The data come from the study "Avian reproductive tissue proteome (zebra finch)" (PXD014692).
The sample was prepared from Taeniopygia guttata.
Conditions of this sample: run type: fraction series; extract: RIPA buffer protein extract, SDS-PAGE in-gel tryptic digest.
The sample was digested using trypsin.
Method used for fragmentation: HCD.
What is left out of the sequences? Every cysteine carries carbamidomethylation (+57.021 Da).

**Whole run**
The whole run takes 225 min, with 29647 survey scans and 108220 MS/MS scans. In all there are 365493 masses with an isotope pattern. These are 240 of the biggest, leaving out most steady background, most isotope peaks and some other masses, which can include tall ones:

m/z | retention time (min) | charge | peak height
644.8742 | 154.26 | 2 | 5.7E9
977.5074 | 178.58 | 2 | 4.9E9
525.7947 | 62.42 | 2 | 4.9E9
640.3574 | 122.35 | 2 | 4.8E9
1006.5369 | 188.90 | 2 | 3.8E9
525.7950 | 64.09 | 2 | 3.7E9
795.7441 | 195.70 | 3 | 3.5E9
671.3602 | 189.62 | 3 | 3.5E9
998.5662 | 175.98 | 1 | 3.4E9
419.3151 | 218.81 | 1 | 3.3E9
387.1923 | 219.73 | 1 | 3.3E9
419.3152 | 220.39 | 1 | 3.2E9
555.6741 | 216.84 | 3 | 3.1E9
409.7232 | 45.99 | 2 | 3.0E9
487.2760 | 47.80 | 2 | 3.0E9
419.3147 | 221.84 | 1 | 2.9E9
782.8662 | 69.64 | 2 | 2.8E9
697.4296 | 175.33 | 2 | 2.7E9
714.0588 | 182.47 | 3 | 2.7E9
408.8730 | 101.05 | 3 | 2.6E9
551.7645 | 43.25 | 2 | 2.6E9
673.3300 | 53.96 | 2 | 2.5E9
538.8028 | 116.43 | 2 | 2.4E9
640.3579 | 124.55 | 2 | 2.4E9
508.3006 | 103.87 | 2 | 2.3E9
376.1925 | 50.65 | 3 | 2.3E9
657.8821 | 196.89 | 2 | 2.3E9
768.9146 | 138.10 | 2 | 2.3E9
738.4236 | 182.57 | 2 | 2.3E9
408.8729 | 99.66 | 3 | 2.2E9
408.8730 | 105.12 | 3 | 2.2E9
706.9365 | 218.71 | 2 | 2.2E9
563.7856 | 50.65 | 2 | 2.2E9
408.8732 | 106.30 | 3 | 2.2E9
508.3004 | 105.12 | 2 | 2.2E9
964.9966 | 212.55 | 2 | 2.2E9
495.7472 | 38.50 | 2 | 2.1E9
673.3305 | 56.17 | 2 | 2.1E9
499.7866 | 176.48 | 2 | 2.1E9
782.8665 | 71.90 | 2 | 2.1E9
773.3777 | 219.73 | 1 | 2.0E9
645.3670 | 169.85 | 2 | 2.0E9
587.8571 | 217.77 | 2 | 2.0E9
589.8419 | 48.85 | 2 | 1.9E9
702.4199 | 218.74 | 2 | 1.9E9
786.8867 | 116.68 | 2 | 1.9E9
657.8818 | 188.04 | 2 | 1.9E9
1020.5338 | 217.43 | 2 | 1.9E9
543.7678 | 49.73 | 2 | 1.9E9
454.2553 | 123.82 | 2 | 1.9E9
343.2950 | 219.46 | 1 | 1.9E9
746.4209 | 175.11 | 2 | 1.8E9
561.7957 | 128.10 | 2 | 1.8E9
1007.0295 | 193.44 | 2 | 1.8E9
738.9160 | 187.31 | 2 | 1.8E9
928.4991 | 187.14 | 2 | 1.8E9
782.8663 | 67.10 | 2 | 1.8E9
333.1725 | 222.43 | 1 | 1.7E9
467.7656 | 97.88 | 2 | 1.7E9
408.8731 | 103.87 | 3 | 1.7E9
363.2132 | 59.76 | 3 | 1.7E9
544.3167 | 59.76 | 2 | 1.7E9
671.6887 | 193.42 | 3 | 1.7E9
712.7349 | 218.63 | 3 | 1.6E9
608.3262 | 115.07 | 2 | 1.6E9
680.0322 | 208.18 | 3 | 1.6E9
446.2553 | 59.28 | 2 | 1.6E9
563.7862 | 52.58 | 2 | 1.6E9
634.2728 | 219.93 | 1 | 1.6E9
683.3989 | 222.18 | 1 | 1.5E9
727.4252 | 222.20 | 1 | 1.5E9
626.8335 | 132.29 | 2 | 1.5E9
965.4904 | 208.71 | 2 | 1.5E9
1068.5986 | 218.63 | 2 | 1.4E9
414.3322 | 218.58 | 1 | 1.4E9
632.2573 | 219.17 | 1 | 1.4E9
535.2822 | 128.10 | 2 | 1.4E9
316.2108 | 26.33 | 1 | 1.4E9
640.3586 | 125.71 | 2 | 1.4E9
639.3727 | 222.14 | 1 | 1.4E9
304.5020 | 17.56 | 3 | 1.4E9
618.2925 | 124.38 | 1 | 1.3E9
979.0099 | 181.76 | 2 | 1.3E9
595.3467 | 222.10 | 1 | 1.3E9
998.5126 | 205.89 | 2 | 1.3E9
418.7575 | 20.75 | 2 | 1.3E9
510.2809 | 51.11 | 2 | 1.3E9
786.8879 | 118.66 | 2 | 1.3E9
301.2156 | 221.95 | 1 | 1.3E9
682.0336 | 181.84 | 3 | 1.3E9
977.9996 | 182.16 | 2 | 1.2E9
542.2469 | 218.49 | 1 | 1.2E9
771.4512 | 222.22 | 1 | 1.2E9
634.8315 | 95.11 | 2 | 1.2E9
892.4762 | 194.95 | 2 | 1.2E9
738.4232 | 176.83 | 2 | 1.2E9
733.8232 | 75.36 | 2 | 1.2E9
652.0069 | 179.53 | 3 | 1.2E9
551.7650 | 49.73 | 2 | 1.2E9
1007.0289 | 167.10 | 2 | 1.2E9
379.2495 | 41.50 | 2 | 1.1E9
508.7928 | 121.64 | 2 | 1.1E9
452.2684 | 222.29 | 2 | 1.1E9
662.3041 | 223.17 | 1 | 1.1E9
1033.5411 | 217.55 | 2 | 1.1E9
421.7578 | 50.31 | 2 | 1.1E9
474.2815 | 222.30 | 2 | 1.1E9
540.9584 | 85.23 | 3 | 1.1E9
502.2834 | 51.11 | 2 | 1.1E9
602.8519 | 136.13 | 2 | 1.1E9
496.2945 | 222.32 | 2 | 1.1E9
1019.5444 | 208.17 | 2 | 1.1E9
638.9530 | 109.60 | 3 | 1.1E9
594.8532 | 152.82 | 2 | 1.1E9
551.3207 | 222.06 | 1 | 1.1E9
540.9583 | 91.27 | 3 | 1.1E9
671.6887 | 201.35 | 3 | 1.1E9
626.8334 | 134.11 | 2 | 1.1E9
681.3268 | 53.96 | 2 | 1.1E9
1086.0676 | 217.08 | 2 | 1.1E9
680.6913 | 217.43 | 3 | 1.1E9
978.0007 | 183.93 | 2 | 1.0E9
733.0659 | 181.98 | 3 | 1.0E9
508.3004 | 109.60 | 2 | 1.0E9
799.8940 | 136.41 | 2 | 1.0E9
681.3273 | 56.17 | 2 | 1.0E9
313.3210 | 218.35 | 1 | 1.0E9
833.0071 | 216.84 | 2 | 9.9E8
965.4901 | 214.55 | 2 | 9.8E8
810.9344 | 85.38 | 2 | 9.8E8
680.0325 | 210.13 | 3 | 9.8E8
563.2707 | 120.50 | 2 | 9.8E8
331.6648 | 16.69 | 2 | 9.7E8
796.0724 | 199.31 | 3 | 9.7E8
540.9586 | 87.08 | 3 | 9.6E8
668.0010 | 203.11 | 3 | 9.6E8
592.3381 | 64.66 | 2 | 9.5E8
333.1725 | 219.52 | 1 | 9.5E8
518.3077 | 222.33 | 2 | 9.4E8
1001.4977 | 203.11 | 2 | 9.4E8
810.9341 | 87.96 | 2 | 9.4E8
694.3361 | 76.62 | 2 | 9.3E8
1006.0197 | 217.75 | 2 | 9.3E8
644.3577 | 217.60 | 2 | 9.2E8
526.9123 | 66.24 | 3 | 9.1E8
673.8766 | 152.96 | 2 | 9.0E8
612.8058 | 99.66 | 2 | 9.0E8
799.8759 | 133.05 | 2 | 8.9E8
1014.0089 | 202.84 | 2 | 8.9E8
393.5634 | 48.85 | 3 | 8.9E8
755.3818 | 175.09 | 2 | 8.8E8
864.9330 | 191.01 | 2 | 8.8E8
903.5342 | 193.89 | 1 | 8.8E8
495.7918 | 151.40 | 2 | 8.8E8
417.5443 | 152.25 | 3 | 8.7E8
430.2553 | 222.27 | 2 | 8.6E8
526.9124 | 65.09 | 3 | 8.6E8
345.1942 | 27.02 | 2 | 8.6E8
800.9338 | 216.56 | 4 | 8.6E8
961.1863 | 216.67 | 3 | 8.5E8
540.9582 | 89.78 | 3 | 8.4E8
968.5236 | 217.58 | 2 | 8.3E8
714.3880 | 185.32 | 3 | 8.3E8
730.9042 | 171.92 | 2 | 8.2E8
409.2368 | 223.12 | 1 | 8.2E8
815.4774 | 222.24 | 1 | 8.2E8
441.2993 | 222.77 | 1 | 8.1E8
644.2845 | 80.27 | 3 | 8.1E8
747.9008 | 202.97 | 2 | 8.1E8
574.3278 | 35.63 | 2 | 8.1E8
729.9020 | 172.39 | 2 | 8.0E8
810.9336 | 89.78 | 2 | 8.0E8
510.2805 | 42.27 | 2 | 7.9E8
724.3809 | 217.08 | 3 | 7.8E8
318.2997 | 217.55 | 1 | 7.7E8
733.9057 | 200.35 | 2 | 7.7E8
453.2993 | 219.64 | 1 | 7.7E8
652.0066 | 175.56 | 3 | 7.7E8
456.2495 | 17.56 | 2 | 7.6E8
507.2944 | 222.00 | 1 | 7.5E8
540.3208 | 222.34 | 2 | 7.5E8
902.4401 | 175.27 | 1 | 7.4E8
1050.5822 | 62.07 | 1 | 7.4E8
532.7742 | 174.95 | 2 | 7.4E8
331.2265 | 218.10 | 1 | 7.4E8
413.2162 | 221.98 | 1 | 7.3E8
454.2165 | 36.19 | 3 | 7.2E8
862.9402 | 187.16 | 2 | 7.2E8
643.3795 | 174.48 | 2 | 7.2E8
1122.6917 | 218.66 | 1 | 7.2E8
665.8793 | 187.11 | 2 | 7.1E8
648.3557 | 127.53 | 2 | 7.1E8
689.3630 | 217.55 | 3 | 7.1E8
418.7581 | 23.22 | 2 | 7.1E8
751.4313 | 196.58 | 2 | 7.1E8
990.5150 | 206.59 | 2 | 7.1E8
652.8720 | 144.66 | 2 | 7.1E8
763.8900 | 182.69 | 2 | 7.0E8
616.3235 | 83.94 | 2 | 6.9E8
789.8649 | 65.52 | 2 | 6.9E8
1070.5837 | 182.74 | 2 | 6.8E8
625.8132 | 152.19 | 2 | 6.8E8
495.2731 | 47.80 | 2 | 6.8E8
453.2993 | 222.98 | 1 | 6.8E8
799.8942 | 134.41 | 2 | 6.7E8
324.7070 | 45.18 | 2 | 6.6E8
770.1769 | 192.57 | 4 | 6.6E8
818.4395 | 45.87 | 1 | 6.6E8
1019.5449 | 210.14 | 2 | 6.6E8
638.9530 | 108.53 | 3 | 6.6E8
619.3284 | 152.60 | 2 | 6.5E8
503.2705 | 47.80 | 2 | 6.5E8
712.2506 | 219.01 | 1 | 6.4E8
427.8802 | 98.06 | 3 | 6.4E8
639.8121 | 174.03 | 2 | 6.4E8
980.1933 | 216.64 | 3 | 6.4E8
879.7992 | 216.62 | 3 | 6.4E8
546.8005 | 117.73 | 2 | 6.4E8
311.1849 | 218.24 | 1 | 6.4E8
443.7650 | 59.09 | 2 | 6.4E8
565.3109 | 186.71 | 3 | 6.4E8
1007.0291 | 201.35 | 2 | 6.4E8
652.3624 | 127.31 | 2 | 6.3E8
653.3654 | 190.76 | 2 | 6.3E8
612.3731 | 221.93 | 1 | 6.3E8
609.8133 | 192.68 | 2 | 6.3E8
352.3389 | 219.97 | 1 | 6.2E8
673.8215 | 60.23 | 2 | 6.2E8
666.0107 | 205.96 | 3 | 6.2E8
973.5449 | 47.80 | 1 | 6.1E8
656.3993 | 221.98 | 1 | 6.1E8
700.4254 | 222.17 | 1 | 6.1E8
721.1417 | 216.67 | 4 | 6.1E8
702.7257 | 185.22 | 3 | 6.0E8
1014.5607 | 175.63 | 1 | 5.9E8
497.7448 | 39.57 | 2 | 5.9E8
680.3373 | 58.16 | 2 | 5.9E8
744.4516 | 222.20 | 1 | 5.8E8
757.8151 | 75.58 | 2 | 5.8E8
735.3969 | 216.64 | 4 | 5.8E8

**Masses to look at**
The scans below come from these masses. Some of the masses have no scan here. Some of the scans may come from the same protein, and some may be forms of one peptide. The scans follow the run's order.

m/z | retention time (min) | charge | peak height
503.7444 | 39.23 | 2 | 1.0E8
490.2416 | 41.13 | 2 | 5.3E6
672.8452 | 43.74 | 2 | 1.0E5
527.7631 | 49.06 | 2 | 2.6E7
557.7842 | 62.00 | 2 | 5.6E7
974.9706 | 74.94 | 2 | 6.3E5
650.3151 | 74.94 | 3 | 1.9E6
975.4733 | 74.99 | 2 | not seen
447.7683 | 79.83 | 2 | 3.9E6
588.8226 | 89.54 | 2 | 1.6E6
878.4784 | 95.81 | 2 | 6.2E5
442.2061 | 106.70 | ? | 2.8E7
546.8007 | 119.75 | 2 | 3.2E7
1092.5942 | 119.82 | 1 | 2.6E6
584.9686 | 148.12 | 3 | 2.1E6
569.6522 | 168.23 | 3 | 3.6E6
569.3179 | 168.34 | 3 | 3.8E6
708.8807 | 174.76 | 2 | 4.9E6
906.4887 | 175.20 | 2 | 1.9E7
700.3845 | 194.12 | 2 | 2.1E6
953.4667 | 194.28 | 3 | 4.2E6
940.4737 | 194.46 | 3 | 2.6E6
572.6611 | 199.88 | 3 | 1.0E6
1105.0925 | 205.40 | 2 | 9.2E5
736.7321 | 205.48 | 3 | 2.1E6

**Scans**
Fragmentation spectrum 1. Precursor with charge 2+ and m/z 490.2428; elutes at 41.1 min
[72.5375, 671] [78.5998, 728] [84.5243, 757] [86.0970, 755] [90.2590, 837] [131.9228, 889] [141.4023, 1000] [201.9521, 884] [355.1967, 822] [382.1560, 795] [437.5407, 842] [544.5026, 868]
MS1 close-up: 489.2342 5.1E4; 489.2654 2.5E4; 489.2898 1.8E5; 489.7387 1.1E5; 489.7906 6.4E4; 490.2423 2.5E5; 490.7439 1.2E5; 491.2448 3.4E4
Proposed peptides:
1) EKPM[+15.9949]ETTK	0.60
Ions assigned:
- b3, 355.1967

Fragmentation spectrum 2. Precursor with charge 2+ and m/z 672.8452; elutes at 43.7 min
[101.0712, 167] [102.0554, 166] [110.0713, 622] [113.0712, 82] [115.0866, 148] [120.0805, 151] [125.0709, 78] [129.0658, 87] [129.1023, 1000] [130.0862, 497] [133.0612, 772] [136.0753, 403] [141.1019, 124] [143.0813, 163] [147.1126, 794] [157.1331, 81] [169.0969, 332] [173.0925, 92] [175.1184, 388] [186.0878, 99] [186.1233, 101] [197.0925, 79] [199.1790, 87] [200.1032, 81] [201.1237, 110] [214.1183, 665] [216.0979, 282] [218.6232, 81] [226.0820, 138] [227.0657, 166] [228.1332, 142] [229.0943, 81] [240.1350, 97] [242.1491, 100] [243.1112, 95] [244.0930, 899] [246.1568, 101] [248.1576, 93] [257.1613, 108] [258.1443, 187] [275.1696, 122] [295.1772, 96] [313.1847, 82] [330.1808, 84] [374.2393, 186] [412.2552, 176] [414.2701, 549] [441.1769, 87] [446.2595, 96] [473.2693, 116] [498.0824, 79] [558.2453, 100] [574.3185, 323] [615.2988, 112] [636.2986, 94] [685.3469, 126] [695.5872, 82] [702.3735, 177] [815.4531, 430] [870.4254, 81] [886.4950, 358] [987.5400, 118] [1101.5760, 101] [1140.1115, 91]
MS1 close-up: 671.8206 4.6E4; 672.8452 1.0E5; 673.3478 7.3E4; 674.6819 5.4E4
Proposed peptides:
1) DQNTALQAEVQK	0.90
Ions assigned:
- imm Q, 101.0712
- imm E, 102.0554
- y1-H2O, 129.1023
- y1-NH3, 130.0862
- y1, 147.1126
- a2, 216.0979
- b2-H2O, 226.0820
- b2-NH3, 227.0657
- b2, 244.0930
- y2-H2O, 257.1613
- y2-NH3, 258.1443
- y2, 275.1696
- internal ALQ, 313.1847
- y3, 374.2393
- b4-H2O, 441.1769
- y5, 574.3185
- y6-NH3, 685.3469
- y6, 702.3735
- y7, 815.4531
- y8, 886.4950
- y9, 987.5400
- y10, 1101.5760

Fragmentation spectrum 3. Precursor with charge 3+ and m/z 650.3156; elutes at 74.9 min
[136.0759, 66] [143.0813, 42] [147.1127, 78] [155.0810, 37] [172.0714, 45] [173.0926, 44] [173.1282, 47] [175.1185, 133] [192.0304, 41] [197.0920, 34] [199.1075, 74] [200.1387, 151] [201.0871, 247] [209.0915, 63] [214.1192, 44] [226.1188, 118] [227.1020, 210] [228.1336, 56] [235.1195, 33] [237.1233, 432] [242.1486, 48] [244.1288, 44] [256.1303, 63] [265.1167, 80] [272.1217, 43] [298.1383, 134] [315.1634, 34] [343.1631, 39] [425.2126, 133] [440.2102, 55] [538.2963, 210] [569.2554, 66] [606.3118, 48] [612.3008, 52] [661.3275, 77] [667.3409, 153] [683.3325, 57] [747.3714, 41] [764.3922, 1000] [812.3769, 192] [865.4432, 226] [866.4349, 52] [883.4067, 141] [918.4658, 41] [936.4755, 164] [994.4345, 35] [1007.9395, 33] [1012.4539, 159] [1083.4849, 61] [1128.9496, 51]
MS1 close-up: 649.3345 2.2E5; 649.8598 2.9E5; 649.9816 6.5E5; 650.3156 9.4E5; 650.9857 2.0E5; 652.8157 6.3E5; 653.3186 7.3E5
Proposed peptides:
1) DKPEAAAEAEATPELSYR at M+1	0.99
Ions assigned:
- imm Y, 136.0759
- internal AA, 143.0813
- internal AT-H2O, 155.0810
- internal AT, 173.0926
- y1, 175.1185
- internal TP, 199.1075
- internal EA, 201.0871
- internal AAA, 214.1192
- b2-H2O, 226.1188
- b2-NH3, 227.1020
- b2, 244.1288
- internal EAA, 272.1217
- b6-NH3++, 298.1383
- internal EAAA, 343.1631
- y3, 425.2126
- internal PEAAA, 440.2102
- y4, 538.2963
- internal PEAAAE, 569.2554
- b6, 612.3008
- y5, 667.3409
- b7, 683.3325
- y6-NH3, 747.3714
- y6, 764.3922
- b8, 812.3769
- y7, 865.4432
- b9, 883.4067
- y8-H2O, 918.4658
- y8, 936.4755
- b10, 1012.4539
- b11, 1083.4849

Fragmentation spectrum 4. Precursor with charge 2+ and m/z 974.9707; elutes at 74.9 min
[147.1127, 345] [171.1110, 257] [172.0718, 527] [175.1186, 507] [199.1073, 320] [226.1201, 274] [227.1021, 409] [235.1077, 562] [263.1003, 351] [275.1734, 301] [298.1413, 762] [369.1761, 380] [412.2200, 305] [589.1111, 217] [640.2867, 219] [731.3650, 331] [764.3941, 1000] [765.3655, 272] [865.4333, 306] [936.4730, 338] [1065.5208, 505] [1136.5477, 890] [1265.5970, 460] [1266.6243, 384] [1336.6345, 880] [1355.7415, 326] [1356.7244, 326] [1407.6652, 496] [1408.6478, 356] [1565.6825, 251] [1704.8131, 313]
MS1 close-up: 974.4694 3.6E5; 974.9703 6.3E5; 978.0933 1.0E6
Proposed peptides:
1) DKPEAAAEAEATPELSYR at M+1	0.99
Ions assigned:
- internal TP-CO, 171.1110
- y1, 175.1186
- internal TP, 199.1073
- b2-H2O, 226.1201
- b2-NH3, 227.1021
- internal PEA, 298.1413
- internal PEAA, 369.1761
- y6, 764.3941
- y7, 865.4333
- y8, 936.4730
- y9, 1065.5208
- y10, 1136.5477
- y11, 1265.5970
- y12, 1336.6345
- y13, 1407.6652
- y16, 1704.8131

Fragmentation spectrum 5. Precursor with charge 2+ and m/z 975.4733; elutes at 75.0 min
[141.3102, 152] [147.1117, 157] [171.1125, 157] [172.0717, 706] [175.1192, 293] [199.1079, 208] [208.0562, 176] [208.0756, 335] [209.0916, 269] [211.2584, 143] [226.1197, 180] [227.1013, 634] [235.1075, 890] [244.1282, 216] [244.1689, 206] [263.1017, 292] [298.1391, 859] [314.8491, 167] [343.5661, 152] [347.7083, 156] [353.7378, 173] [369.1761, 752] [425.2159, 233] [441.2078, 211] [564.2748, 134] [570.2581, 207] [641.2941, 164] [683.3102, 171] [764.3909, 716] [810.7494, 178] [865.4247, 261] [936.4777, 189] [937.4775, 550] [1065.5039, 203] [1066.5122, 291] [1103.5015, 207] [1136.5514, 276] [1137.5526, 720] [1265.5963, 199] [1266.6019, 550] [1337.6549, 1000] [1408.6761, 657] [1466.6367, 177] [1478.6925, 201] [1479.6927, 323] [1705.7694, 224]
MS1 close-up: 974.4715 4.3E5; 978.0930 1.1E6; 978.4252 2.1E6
Proposed peptides:
1) DKPEAAAEAEATPELSYR at M+2	0.99
Ions assigned:
- y1, 175.1192
- b2-H2O, 226.1197
- b2-NH3, 227.1013
- b2, 244.1282
- internal PEA, 298.1391
- internal PEAA, 369.1761
- y3, 425.2159
- b13++, 641.2941
- y6, 764.3909
- y7, 865.4247
- y8, 936.4777
- y8 isotope, 937.4775
- y9, 1065.5039
- y9 isotope, 1066.5122
- y10, 1136.5514
- y10 isotope, 1137.5526
- y11, 1265.5963
- y11 isotope, 1266.6019
- y14, 1478.6925
- y14 isotope, 1479.6927

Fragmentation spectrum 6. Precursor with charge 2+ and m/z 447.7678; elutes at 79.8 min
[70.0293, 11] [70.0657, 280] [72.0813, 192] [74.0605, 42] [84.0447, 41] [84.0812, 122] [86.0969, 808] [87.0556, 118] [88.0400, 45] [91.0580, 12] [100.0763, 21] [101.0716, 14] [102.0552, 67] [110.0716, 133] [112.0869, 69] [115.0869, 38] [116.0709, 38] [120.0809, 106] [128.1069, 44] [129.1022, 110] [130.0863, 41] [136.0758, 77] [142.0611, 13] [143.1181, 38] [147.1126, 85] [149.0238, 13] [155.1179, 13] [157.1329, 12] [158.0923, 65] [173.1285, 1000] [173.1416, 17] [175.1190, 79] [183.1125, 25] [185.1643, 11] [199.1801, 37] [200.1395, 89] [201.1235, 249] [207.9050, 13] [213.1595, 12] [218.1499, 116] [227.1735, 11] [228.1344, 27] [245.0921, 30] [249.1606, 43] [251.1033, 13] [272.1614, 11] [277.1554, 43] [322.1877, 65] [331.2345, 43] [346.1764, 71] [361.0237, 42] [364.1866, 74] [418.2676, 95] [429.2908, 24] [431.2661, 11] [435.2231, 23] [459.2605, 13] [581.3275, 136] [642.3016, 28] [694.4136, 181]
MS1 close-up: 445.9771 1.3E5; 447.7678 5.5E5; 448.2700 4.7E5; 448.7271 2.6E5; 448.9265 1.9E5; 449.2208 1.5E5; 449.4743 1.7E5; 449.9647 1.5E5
Proposed peptides:
1) SLLYSIAK	0.99
Ions assigned:
- imm K-NH3, 84.0812
- imm L/I, 86.0969
- y1-H2O, 129.1022
- y1-NH3, 130.0863
- imm Y, 136.0758
- y1, 147.1126
- a2, 173.1285
- b2-H2O, 183.1125
- internal LL-CO, 199.1801
- y2-H2O, 200.1395
- b2, 201.1235
- y2, 218.1499
- internal LL, 227.1735
- internal LY-CO, 249.1606
- internal YS, 251.1033
- internal SIA, 272.1614
- internal LY, 277.1554
- y3, 331.2345
- internal LYS-H2O, 346.1764
- internal LYS, 364.1866
- y4, 418.2676
- internal YSIA, 435.2231
- b4-H2O, 459.2605
- y5, 581.3275
- y6, 694.4136

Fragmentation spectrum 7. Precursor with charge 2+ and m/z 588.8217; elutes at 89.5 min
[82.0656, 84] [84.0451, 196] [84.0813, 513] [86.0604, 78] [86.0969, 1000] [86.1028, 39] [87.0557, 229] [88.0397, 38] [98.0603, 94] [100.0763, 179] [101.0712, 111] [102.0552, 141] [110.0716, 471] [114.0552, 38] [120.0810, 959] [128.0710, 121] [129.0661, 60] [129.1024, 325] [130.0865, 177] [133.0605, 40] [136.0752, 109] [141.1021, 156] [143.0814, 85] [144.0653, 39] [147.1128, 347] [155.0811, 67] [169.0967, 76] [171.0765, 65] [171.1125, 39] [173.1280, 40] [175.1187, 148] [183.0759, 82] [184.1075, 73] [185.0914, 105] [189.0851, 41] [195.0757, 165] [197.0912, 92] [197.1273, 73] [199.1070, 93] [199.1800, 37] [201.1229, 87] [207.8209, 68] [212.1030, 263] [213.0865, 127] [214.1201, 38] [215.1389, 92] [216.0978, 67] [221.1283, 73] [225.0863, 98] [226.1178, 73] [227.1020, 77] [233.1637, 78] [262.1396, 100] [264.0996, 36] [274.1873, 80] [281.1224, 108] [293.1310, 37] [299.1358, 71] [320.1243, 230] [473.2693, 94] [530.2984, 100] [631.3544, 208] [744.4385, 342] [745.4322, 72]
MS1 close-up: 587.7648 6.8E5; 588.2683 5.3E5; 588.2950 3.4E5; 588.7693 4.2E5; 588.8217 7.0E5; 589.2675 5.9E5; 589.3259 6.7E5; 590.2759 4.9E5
Proposed peptides:
1) GDFILTVQQR	0.99
Ions assigned:
- imm Q-NH3, 84.0451
- imm L/I, 86.0969
- imm D, 88.0397
- imm Q, 101.0712
- imm F, 120.0810
- y1, 175.1187
- b3, 320.1243
- y4, 530.2984
- y5, 631.3544
- y6, 744.4385

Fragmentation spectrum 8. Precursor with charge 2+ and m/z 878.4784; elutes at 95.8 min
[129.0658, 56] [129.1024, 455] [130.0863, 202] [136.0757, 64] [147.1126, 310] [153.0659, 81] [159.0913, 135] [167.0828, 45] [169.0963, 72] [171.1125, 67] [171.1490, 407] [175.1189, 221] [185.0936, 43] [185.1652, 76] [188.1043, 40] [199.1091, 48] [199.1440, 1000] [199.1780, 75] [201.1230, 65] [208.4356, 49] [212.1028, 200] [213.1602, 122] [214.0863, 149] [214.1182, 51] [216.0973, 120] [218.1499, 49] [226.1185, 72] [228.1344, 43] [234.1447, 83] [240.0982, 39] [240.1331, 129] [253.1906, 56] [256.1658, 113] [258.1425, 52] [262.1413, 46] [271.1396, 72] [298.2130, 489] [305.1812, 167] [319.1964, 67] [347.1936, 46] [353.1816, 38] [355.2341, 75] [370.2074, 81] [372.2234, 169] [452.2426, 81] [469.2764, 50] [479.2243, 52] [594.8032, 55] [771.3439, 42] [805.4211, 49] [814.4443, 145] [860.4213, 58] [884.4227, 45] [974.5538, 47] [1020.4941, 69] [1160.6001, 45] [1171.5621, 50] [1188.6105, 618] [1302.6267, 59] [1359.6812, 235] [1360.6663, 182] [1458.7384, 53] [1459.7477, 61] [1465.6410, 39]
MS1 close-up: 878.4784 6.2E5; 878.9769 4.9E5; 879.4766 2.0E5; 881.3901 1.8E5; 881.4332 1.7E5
Proposed peptides:
1) VVVVGNPANTNCLIASK	0.99
Ions assigned:
- y1-H2O, 129.1024
- y1-NH3, 130.0863
- y1, 147.1126
- internal PA, 169.0963
- a2, 171.1490
- internal NT-CO, 188.1043
- b2, 199.1440
- internal NP, 212.1028
- internal NT, 216.0973
- y2, 234.1447
- internal VVG, 256.1658
- internal VGN, 271.1396
- b3, 298.2130
- y3, 305.1812
- internal VVVG, 355.2341
- internal VVGN, 370.2074
- y11++, 594.8032
- y7, 805.4211
- y11-NH3, 1171.5621
- y11, 1188.6105
- y12, 1302.6267
- y13, 1359.6812
- y14, 1458.7384
- y14 isotope, 1459.7477

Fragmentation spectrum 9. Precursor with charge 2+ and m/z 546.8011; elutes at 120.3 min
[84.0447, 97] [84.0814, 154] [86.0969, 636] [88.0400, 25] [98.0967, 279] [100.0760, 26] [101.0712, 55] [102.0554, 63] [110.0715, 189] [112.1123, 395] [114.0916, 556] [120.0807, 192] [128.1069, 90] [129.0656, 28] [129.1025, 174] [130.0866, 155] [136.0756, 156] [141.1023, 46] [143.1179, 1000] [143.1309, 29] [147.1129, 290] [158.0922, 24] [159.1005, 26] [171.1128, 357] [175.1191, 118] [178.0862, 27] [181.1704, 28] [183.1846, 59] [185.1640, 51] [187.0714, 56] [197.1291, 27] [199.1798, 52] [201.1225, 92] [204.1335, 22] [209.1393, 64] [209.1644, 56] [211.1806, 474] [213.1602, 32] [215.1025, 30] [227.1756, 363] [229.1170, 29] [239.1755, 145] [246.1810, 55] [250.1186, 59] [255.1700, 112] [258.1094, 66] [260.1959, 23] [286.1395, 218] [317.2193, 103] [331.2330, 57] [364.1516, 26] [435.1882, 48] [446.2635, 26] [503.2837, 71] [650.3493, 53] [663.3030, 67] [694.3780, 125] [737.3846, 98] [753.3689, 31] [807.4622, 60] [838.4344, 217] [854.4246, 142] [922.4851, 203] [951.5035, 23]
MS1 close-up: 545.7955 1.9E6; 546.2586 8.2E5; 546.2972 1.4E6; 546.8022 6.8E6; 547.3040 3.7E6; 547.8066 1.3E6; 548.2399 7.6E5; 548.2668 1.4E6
Proposed peptides:
1) AVDLFTDAIK	0.99
Ions assigned:
- imm K-NH3, 84.0814
- imm L/I, 86.0969
- imm D, 88.0400
- imm F, 120.0807
- y1-H2O, 129.1025
- y1-NH3, 130.0866
- a2, 143.1179
- y1, 147.1129
- b2, 171.1128
- y2, 260.1959
- b3, 286.1395
- y3, 331.2330
- internal FTD, 364.1516
- internal FTDA, 435.1882
- y4, 446.2635
- y6, 694.3780
- y7, 807.4622
- y8, 922.4851

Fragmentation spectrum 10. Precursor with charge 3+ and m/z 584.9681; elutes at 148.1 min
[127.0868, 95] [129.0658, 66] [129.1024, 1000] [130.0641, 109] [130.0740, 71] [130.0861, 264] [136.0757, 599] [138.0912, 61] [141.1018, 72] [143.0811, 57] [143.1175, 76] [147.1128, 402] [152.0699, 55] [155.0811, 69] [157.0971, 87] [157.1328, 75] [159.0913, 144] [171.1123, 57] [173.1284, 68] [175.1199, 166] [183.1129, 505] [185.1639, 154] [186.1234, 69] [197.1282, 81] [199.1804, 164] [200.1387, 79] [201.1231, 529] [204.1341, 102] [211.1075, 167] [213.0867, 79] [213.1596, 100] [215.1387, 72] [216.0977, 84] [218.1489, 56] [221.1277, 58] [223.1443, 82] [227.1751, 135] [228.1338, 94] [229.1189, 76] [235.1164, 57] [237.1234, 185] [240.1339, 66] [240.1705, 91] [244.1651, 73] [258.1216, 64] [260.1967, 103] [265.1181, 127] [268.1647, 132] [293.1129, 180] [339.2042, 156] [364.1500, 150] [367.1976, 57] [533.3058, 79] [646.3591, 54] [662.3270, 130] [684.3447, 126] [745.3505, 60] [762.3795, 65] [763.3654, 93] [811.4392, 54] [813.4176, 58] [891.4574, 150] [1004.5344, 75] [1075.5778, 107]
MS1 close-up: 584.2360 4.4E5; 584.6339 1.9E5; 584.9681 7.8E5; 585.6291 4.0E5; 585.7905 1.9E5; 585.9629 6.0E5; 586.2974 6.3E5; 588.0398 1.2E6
Proposed peptides:
1) EVGVYEAIKDDSWLK at M+1	0.99
Ions assigned:
- y1-H2O, 129.1024
- y1-NH3, 130.0861
- imm Y, 136.0757
- y1, 147.1128
- imm W, 159.0913
- a2, 201.1231
- b2-H2O, 211.1075
- b2, 229.1189
- y2, 260.1967
- internal YEA, 364.1500
- b4-H2O, 367.1976
- y4, 533.3058
- y11++, 684.3447
- y6-H2O, 745.3505
- y13++, 762.3795
- y6, 763.3654
- y7, 891.4574
- y8, 1004.5344
- y9, 1075.5778

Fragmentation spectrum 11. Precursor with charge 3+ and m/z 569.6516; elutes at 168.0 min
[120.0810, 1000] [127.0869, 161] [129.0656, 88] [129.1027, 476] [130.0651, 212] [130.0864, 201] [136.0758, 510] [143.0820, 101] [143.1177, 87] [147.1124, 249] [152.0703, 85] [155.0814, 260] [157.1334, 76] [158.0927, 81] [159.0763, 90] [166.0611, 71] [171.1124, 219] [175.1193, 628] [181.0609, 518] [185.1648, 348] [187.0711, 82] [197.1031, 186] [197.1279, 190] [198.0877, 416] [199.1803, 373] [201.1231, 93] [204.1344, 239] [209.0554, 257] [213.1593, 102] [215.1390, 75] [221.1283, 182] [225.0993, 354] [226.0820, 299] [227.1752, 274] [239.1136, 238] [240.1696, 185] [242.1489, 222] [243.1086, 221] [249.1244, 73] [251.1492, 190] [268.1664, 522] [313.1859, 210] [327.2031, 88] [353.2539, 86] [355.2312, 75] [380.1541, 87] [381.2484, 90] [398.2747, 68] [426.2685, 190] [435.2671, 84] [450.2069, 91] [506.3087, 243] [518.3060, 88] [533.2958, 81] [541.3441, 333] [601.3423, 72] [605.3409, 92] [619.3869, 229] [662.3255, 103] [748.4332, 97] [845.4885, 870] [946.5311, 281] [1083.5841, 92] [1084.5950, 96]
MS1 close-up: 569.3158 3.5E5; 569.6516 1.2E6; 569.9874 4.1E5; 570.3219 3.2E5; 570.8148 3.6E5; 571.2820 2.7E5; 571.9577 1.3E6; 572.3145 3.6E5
Proposed peptides:
1) QNPGLLHTPELAFLR at M+1	0.99
Ions assigned:
- imm F, 120.0810
- y1-NH3, 158.0927
- y1, 175.1193
- b2-H2O, 225.0993
- b2-NH3, 226.0820
- b2, 243.1086
- internal PGL, 268.1664
- b4-NH3, 380.1541
- internal PGLL, 381.2484
- y3, 435.2671
- y4, 506.3087
- internal PGLLH, 518.3060
- y9-H2O++, 533.2958
- b6-H2O, 605.3409
- y5, 619.3869
- y6, 748.4332
- y7, 845.4885
- y8, 946.5311
- y9, 1083.5841
- y9 isotope, 1084.5950

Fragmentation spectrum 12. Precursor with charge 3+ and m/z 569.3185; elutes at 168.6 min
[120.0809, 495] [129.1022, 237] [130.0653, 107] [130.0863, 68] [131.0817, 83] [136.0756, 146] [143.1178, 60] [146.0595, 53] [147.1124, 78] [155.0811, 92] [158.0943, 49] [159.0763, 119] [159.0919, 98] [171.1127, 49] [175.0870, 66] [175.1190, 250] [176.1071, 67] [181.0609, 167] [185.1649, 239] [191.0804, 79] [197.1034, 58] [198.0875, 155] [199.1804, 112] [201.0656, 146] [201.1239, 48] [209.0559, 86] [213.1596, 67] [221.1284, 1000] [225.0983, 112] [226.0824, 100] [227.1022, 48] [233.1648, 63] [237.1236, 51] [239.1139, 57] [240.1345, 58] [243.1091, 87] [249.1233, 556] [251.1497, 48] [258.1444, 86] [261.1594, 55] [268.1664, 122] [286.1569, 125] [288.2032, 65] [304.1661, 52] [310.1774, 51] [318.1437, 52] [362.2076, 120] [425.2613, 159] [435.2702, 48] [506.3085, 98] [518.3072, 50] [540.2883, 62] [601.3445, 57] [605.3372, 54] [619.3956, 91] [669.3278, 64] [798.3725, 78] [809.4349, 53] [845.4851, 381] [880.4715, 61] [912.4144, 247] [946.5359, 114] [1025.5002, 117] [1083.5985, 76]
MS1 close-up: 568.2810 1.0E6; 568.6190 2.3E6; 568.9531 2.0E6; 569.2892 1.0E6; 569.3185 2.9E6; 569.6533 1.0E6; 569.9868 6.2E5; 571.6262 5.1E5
Proposed peptides:
1) QNPGLLHTPELAFLR	0.99
Ions assigned:
- imm F, 120.0809
- y1-NH3, 158.0943
- y1, 175.1190
- b2-H2O, 225.0983
- b2-NH3, 226.0824
- b2, 243.1091
- internal PGL, 268.1664
- y2, 288.2032
- y3, 435.2702
- y4, 506.3085
- internal PGLLH, 518.3072
- b6-H2O, 605.3372
- y5, 619.3956
- y7, 845.4851
- y8, 946.5359
- y9, 1083.5985

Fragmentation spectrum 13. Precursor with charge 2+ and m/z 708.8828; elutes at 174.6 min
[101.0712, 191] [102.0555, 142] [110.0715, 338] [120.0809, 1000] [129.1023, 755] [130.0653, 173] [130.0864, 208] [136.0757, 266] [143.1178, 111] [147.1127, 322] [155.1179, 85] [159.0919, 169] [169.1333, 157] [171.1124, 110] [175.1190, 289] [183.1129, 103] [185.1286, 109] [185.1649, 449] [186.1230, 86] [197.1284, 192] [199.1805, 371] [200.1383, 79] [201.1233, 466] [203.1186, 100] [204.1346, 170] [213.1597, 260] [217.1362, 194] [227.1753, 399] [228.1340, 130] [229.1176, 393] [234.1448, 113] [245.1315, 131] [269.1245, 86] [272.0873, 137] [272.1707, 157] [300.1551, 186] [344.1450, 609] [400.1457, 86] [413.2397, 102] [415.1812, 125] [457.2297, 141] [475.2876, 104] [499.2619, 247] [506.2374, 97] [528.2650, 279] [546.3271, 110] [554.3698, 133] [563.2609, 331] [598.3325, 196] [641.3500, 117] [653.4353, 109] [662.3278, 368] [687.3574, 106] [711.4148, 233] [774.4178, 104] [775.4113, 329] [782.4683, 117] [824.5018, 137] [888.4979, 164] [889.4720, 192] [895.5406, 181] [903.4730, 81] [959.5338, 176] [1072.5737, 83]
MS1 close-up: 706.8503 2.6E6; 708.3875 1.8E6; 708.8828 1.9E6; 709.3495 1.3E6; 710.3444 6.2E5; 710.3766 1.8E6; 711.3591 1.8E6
Proposed peptides:
1) DLDIAILVGSM[+15.9949]PR at M+1	0.99
Ions assigned:
- y1, 175.1190
- a2, 201.1233
- b2, 229.1176
- y2, 272.1707
- internal DIA, 300.1551
- b3, 344.1450
- internal LDIA, 413.2397
- b4, 457.2297
- y5-CH4SO, 499.2619
- y4, 506.2374
- b5, 528.2650
- y5, 563.2609
- y6-CH4SO, 598.3325
- b6, 641.3500
- y6, 662.3278
- y7-CH4SO, 711.4148
- y7, 775.4113
- y8-CH4SO, 824.5018
- y8, 888.4979
- y9-CH4SO, 895.5406
- y9, 959.5338

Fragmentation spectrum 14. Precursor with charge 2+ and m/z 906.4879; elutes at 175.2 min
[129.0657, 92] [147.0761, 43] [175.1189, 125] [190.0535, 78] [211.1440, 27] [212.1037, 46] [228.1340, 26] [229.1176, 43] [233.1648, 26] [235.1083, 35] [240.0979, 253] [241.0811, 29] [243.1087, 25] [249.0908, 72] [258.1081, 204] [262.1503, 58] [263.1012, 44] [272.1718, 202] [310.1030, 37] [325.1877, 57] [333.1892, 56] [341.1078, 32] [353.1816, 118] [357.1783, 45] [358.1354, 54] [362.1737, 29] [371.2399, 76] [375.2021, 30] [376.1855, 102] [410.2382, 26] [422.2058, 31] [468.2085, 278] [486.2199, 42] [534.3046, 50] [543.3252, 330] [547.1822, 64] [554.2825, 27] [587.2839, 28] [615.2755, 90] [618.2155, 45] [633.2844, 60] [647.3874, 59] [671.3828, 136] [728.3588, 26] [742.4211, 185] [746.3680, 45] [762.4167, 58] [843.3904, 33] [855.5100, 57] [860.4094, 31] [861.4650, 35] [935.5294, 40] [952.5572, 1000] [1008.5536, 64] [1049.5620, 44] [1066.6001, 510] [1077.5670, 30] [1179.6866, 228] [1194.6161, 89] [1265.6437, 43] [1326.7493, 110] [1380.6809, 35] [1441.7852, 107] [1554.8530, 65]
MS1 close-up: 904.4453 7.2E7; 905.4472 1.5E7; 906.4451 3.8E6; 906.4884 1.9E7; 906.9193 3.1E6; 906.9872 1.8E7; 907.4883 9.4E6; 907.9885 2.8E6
Proposed peptides:
1) EQLDFLNPIAQPLASR	0.99
Ions assigned:
- y1, 175.1189
- internal PI, 211.1440
- internal NP, 212.1037
- internal LN, 228.1340
- internal LD, 229.1176
- internal DF-CO, 235.1083
- b2-H2O, 240.0979
- b2-NH3, 241.0811
- b2, 258.1081
- y2, 262.1503
- internal DF, 263.1012
- internal LNP, 325.1877
- y3, 333.1892
- b3-H2O, 353.1816
- internal QLD, 357.1783
- internal FLN, 375.2021
- internal LDF, 376.1855
- internal PIAQ, 410.2382
- b4-H2O, 468.2085
- b4, 486.2199
- y5, 543.3252
- b5-H2O, 615.2755
- b5, 633.2844
- y6, 671.3828
- b6-H2O, 728.3588
- y7, 742.4211
- b6, 746.3680
- b7-NH3, 843.3904
- y8, 855.5100
- b7, 860.4094
- y9-NH3, 935.5294
- y9, 952.5572
- y10-NH3, 1049.5620
- y10, 1066.6001
- y11, 1179.6866
- y12, 1326.7493
- y13, 1441.7852
- y14, 1554.8530

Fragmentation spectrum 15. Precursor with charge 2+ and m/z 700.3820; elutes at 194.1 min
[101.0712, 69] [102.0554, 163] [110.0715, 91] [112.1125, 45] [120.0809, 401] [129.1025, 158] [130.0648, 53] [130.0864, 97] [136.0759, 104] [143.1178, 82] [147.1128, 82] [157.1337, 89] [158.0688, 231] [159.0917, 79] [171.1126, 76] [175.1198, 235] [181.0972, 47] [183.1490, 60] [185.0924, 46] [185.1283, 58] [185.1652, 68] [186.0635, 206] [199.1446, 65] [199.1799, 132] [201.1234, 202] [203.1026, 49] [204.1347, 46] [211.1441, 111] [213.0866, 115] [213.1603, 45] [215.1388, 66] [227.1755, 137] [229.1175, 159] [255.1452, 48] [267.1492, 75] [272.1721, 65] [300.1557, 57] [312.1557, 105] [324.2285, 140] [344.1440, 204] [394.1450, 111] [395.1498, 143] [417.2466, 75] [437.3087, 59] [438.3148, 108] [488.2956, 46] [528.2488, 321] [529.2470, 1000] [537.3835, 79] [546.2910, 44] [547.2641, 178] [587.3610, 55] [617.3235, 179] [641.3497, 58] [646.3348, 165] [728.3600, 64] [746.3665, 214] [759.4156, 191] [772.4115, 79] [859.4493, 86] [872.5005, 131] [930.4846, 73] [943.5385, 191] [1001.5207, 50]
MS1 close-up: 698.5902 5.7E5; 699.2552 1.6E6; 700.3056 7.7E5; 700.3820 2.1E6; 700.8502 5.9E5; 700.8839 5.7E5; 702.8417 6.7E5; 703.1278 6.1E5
Proposed peptides:
1) DLDIAILVGSMPR	0.99
Ions assigned:
- y1, 175.1198
- a2, 201.1234
- b2, 229.1175
- y2-NH3, 255.1452
- y2, 272.1721
- internal DIA, 300.1557
- b3, 344.1440
- y5, 547.2641
- b6, 641.3497
- y6, 646.3348
- y7, 759.4156
- y8, 872.5005
- y9, 943.5385

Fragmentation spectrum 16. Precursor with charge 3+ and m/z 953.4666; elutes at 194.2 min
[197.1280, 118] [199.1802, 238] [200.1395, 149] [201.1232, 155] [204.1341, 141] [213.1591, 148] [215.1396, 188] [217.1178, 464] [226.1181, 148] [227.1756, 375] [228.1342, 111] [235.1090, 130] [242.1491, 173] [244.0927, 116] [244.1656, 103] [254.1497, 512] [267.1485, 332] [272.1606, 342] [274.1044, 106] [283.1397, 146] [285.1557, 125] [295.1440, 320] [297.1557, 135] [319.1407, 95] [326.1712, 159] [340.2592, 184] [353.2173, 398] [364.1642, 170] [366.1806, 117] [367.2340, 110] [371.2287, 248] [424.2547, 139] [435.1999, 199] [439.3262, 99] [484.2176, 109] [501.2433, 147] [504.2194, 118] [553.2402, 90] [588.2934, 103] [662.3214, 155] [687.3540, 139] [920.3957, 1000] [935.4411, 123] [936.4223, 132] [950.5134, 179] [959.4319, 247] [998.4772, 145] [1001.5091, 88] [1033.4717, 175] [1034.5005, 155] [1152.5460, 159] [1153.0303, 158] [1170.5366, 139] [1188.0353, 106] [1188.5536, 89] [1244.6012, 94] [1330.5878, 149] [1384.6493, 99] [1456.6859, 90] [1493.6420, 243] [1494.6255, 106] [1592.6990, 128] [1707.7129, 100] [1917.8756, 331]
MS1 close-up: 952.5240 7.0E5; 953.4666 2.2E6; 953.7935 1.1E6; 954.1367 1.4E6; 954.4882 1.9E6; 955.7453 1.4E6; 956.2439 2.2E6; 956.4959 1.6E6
Proposed peptides:
1) GITVLAGDTLPIDVYCHIPIMCEDR	0.99
Ions assigned:
- internal LAG, 242.1491
- internal AGD, 244.0927
- a3, 244.1656
- b3-H2O, 254.1497
- b3, 272.1606
- internal GDT, 274.1044
- internal PID, 326.1712
- b4-H2O, 353.2173
- b4, 371.2287
- y7, 920.3957
- y15++, 959.4319
- y8, 1033.4717
- y19++, 1152.5460
- y9, 1170.5366
- y20++, 1188.0353
- y21++, 1244.6012
- y10, 1330.5878
- y11, 1493.6420
- y12, 1592.6990
- y13, 1707.7129
- y15, 1917.8756

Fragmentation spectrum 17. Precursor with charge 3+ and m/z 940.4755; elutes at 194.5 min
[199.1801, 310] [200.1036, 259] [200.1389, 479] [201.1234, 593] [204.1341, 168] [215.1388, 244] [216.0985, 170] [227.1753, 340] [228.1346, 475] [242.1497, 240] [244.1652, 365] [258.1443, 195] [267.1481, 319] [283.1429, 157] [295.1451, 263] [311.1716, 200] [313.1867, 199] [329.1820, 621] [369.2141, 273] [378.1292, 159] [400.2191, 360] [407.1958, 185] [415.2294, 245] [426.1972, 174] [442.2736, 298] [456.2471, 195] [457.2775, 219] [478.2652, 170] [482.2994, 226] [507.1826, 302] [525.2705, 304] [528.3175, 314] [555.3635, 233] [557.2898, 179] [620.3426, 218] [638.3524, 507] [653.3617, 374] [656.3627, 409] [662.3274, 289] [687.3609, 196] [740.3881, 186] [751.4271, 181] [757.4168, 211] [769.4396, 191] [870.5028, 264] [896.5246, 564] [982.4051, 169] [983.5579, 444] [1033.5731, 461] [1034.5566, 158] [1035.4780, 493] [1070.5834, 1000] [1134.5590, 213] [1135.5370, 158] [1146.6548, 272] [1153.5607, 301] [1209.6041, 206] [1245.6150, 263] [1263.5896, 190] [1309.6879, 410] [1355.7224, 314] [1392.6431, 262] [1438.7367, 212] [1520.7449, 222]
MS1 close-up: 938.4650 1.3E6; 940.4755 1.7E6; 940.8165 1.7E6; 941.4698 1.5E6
Proposed peptides:
1) TVQALTQ[+0.9840]EIEALKEEVGNSQLEMEK at M+1	0.55
2) TVQALTQEIEALKEEVGNSQLEMEK at M+2	0.35
Either deamidation, or the instrument picked a heavier isotope.
Ions assigned for the leading candidate:
- b2, 201.1234
- y2-H2O, 258.1443
- b3-H2O, 311.1716
- internal QAL, 313.1867
- b3, 329.1820
- b4, 400.2191
- y3, 407.1958
- y9, 1035.4780
- y20++, 1153.5607
- y22++, 1245.6150
- y11, 1263.5896
- y12, 1392.6431

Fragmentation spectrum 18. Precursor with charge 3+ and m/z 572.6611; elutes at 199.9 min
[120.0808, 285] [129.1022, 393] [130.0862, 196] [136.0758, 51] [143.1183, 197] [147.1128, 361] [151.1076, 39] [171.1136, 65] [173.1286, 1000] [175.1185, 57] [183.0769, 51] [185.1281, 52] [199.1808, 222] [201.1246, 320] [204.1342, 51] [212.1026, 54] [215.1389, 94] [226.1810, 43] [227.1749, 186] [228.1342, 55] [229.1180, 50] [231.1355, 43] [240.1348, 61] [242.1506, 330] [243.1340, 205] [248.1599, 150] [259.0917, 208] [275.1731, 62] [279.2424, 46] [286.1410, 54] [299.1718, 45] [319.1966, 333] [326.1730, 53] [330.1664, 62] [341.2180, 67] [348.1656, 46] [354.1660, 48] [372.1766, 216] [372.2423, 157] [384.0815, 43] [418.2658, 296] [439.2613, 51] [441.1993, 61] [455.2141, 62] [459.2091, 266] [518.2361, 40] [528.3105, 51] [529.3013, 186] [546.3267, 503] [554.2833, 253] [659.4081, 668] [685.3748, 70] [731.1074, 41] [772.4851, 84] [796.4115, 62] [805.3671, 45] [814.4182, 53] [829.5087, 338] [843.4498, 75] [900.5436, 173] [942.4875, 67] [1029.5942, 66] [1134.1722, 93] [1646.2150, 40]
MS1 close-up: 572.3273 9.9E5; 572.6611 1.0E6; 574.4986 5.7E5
Proposed peptides:
1) TVEELLEAGLIQVATK at M+2	0.99
Ions assigned:
- y1-H2O, 129.1022
- y1-NH3, 130.0862
- internal GL-CO, 143.1183
- y1, 147.1128
- internal GL, 171.1136
- a2, 173.1286
- internal LL-CO, 199.1808
- b2, 201.1246
- internal EL-CO, 215.1389
- internal LL, 227.1749
- internal QV, 228.1342
- internal VE, 229.1180
- y2-NH3, 231.1355
- internal IQ, 242.1506
- internal EL, 243.1340
- y2, 248.1599
- internal EE, 259.0917
- internal QVA, 299.1718
- y3, 319.1966
- b3, 330.1664
- internal IQV, 341.2180
- internal EEL-H2O, 354.1660
- internal EEL, 372.1766
- y4, 418.2658
- b4-H2O, 441.1993
- b4, 459.2091
- y5-H2O, 528.3105
- y5-NH3, 529.3013
- y5, 546.3267
- b5-H2O, 554.2833
- y6, 659.4081
- b6, 685.3748
- y7, 772.4851
- b7-H2O, 796.4115
- b7, 814.4182
- y8, 829.5087
- y9, 900.5436
- b9, 942.4875
- y10, 1029.5942

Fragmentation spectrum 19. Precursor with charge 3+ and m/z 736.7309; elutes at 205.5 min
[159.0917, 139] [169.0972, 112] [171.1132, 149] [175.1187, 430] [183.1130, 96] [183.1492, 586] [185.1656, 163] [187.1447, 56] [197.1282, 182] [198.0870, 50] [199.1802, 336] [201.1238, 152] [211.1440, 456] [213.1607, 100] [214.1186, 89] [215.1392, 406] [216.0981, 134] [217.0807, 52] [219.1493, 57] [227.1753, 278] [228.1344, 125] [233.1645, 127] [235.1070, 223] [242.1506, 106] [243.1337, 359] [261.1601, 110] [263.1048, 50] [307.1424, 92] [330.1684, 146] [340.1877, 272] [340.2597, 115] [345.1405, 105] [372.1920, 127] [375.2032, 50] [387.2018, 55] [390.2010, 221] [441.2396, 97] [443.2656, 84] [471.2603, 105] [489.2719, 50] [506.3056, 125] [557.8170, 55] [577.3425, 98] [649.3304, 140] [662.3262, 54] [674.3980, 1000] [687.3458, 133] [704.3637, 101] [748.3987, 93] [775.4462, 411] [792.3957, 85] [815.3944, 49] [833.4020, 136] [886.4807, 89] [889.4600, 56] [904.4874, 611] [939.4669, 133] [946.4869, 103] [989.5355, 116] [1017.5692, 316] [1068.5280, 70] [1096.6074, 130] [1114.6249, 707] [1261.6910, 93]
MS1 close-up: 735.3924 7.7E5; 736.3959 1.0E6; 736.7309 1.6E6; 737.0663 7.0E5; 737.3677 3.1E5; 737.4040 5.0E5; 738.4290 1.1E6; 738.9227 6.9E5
Proposed peptides:
1) ELFVQSEIFPLETPAFAIR at M+1	0.99
Ions assigned:
- internal PA, 169.0972
- y1, 175.1187
- internal PL-CO, 183.1492
- internal QS-H2O, 198.0870
- internal PL, 211.1440
- a2, 215.1392
- internal QS, 216.0981
- internal SE, 217.0807
- internal VQ, 228.1344
- internal LF-CO, 233.1645
- b2, 243.1337
- internal LF, 261.1601
- internal SEI, 330.1684
- internal PLE, 340.1877
- internal QSE, 345.1405
- b3-H2O, 372.1920
- internal FVQ, 375.2032
- internal PAFA, 387.2018
- b3, 390.2010
- b4-H2O, 471.2603
- b4, 489.2719
- y4, 506.3056
- y10++, 557.8170
- y5, 577.3425
- y6, 674.3980
- b6, 704.3637
- y7, 775.4462
- b7-H2O, 815.3944
- b7, 833.4020
- y8-H2O, 886.4807
- y8, 904.4874
- b8, 946.4869
- y9, 1017.5692
- y10-H2O, 1096.6074
- y10, 1114.6249
- y11, 1261.6910

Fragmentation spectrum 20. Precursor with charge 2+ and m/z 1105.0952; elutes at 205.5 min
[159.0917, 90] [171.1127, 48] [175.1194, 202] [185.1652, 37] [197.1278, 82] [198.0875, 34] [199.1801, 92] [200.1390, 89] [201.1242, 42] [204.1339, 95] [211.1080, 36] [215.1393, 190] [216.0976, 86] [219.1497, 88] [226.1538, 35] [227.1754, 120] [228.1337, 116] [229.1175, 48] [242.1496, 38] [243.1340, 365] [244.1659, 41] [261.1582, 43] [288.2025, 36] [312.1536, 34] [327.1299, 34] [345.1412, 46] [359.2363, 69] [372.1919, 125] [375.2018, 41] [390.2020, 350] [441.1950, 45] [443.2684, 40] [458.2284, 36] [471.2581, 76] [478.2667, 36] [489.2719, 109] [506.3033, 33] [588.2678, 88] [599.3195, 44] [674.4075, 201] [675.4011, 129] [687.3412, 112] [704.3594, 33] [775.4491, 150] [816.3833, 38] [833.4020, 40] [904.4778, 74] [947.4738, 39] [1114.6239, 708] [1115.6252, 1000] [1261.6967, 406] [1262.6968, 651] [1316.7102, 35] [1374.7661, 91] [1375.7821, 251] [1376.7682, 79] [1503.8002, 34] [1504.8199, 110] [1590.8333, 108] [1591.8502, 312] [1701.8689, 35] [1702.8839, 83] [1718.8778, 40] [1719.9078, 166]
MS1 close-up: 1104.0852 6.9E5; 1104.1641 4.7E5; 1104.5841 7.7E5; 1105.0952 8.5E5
Proposed peptides:
1) ELFVQSEIFPLETPAFAIR at M+2	0.98
Ions assigned:
- y1, 175.1194
- internal QS-H2O, 198.0875
- internal VQ-CO, 200.1390
- a2, 215.1393
- internal QS, 216.0976
- internal VQ, 228.1337
- b2, 243.1340
- internal LF, 261.1582
- y2, 288.2025
- internal QSE-H2O, 327.1299
- internal QSE, 345.1412
- y3, 359.2363
- b3-H2O, 372.1919
- internal FVQ, 375.2018
- b3, 390.2020
- b4-H2O, 471.2581
- b4, 489.2719
- y4, 506.3033
- b5-H2O, 599.3195
- y6, 674.4075
- b6-NH3, 687.3412
- b6, 704.3594
- y7, 775.4491
- b7-NH3, 816.3833
- b7, 833.4020
- y8, 904.4778
- y10, 1114.6239
- y10 isotope, 1115.6252
- y11, 1261.6967
- y11 isotope, 1262.6968
- y12, 1374.7661
- y13, 1503.8002
- y14, 1590.8333
- y14 isotope, 1591.8502
- b15, 1701.8689
- b15 isotope, 1702.8839
- y15, 1718.8778

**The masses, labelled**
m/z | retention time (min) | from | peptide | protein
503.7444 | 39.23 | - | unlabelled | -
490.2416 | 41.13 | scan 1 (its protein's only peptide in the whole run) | EKPM[+15.9949]ETTK (uncertain) | BBX, if the peptide is right (rests on one peptide)
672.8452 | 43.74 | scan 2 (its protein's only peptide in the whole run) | DQNTALQAEVQK | KTN1 (rests on one peptide)
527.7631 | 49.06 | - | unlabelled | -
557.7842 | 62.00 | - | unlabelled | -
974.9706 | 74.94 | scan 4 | DKPEAAAEAEATPELSYR at M+1 | NHP2
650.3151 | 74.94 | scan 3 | DKPEAAAEAEATPELSYR at M+1 | NHP2
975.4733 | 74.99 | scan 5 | DKPEAAAEAEATPELSYR at M+2 | NHP2
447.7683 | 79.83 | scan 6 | SLLYSIAK | MDH1
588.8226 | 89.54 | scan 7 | GDFILTVQQR | MDH1
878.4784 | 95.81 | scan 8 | VVVVGNPANTNCLIASK | MDH1
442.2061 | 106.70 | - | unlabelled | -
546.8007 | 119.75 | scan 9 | AVDLFTDAIK | ST13
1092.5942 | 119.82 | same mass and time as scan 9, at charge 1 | AVDLFTDAIK | ST13
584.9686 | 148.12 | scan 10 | EVGVYEAIKDDSWLK at M+1 | MDH1
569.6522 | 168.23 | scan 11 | QNPGLLHTPELAFLR at M+1 | ST13
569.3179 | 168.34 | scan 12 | QNPGLLHTPELAFLR | ST13
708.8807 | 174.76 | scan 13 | DLDIAILVGSM[+15.9949]PR at M+1 | MDH1
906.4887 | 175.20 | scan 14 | EQLDFLNPIAQPLASR | NHP2
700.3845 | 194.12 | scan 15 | DLDIAILVGSMPR | MDH1
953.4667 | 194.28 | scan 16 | GITVLAGDTLPIDVYCHIPIMCEDR | NHP2
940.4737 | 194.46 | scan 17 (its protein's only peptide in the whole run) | TVQALTQ[+0.9840]EIEALKEEVGNSQLEMEK at M+1 (uncertain) | KTN1 (rests on one peptide)
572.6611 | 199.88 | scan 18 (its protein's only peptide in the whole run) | TVEELLEAGLIQVATK at M+2 | KTN1 (rests on one peptide)
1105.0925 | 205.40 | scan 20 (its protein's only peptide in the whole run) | ELFVQSEIFPLETPAFAIR at M+2 | GMPS (rests on one peptide)
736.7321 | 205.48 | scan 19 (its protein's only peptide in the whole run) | ELFVQSEIFPLETPAFAIR at M+1 | GMPS (rests on one peptide)

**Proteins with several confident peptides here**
- Scans 2, 17 and 18: 3 peptides of Kinectin 1 (KTN1, H0ZS61). These scans cover residues 706-717, 747-762 and 831-855 of its 1326 residues.
- Scans 3, 4, 5, 14 and 16: 3 peptides of H/ACA ribonucleoprotein complex subunit 2 (NHP2, H0YQ22). These scans cover residues 4-37 and 73-97 of its 124 residues.
- Scans 6, 7, 8, 10, 13 and 15: 5 peptides of Malate dehydrogenase (MDH1, A0A674HDI6). These scans cover residues 19-26, 80-92, 126-142 and 206-230 of its 334 residues.
- Scans 9, 11 and 12: 2 peptides of ST13 Hsp70 interacting protein (ST13, H0ZIG5). These scans cover residues 18-32 and 131-140 of its 359 residues.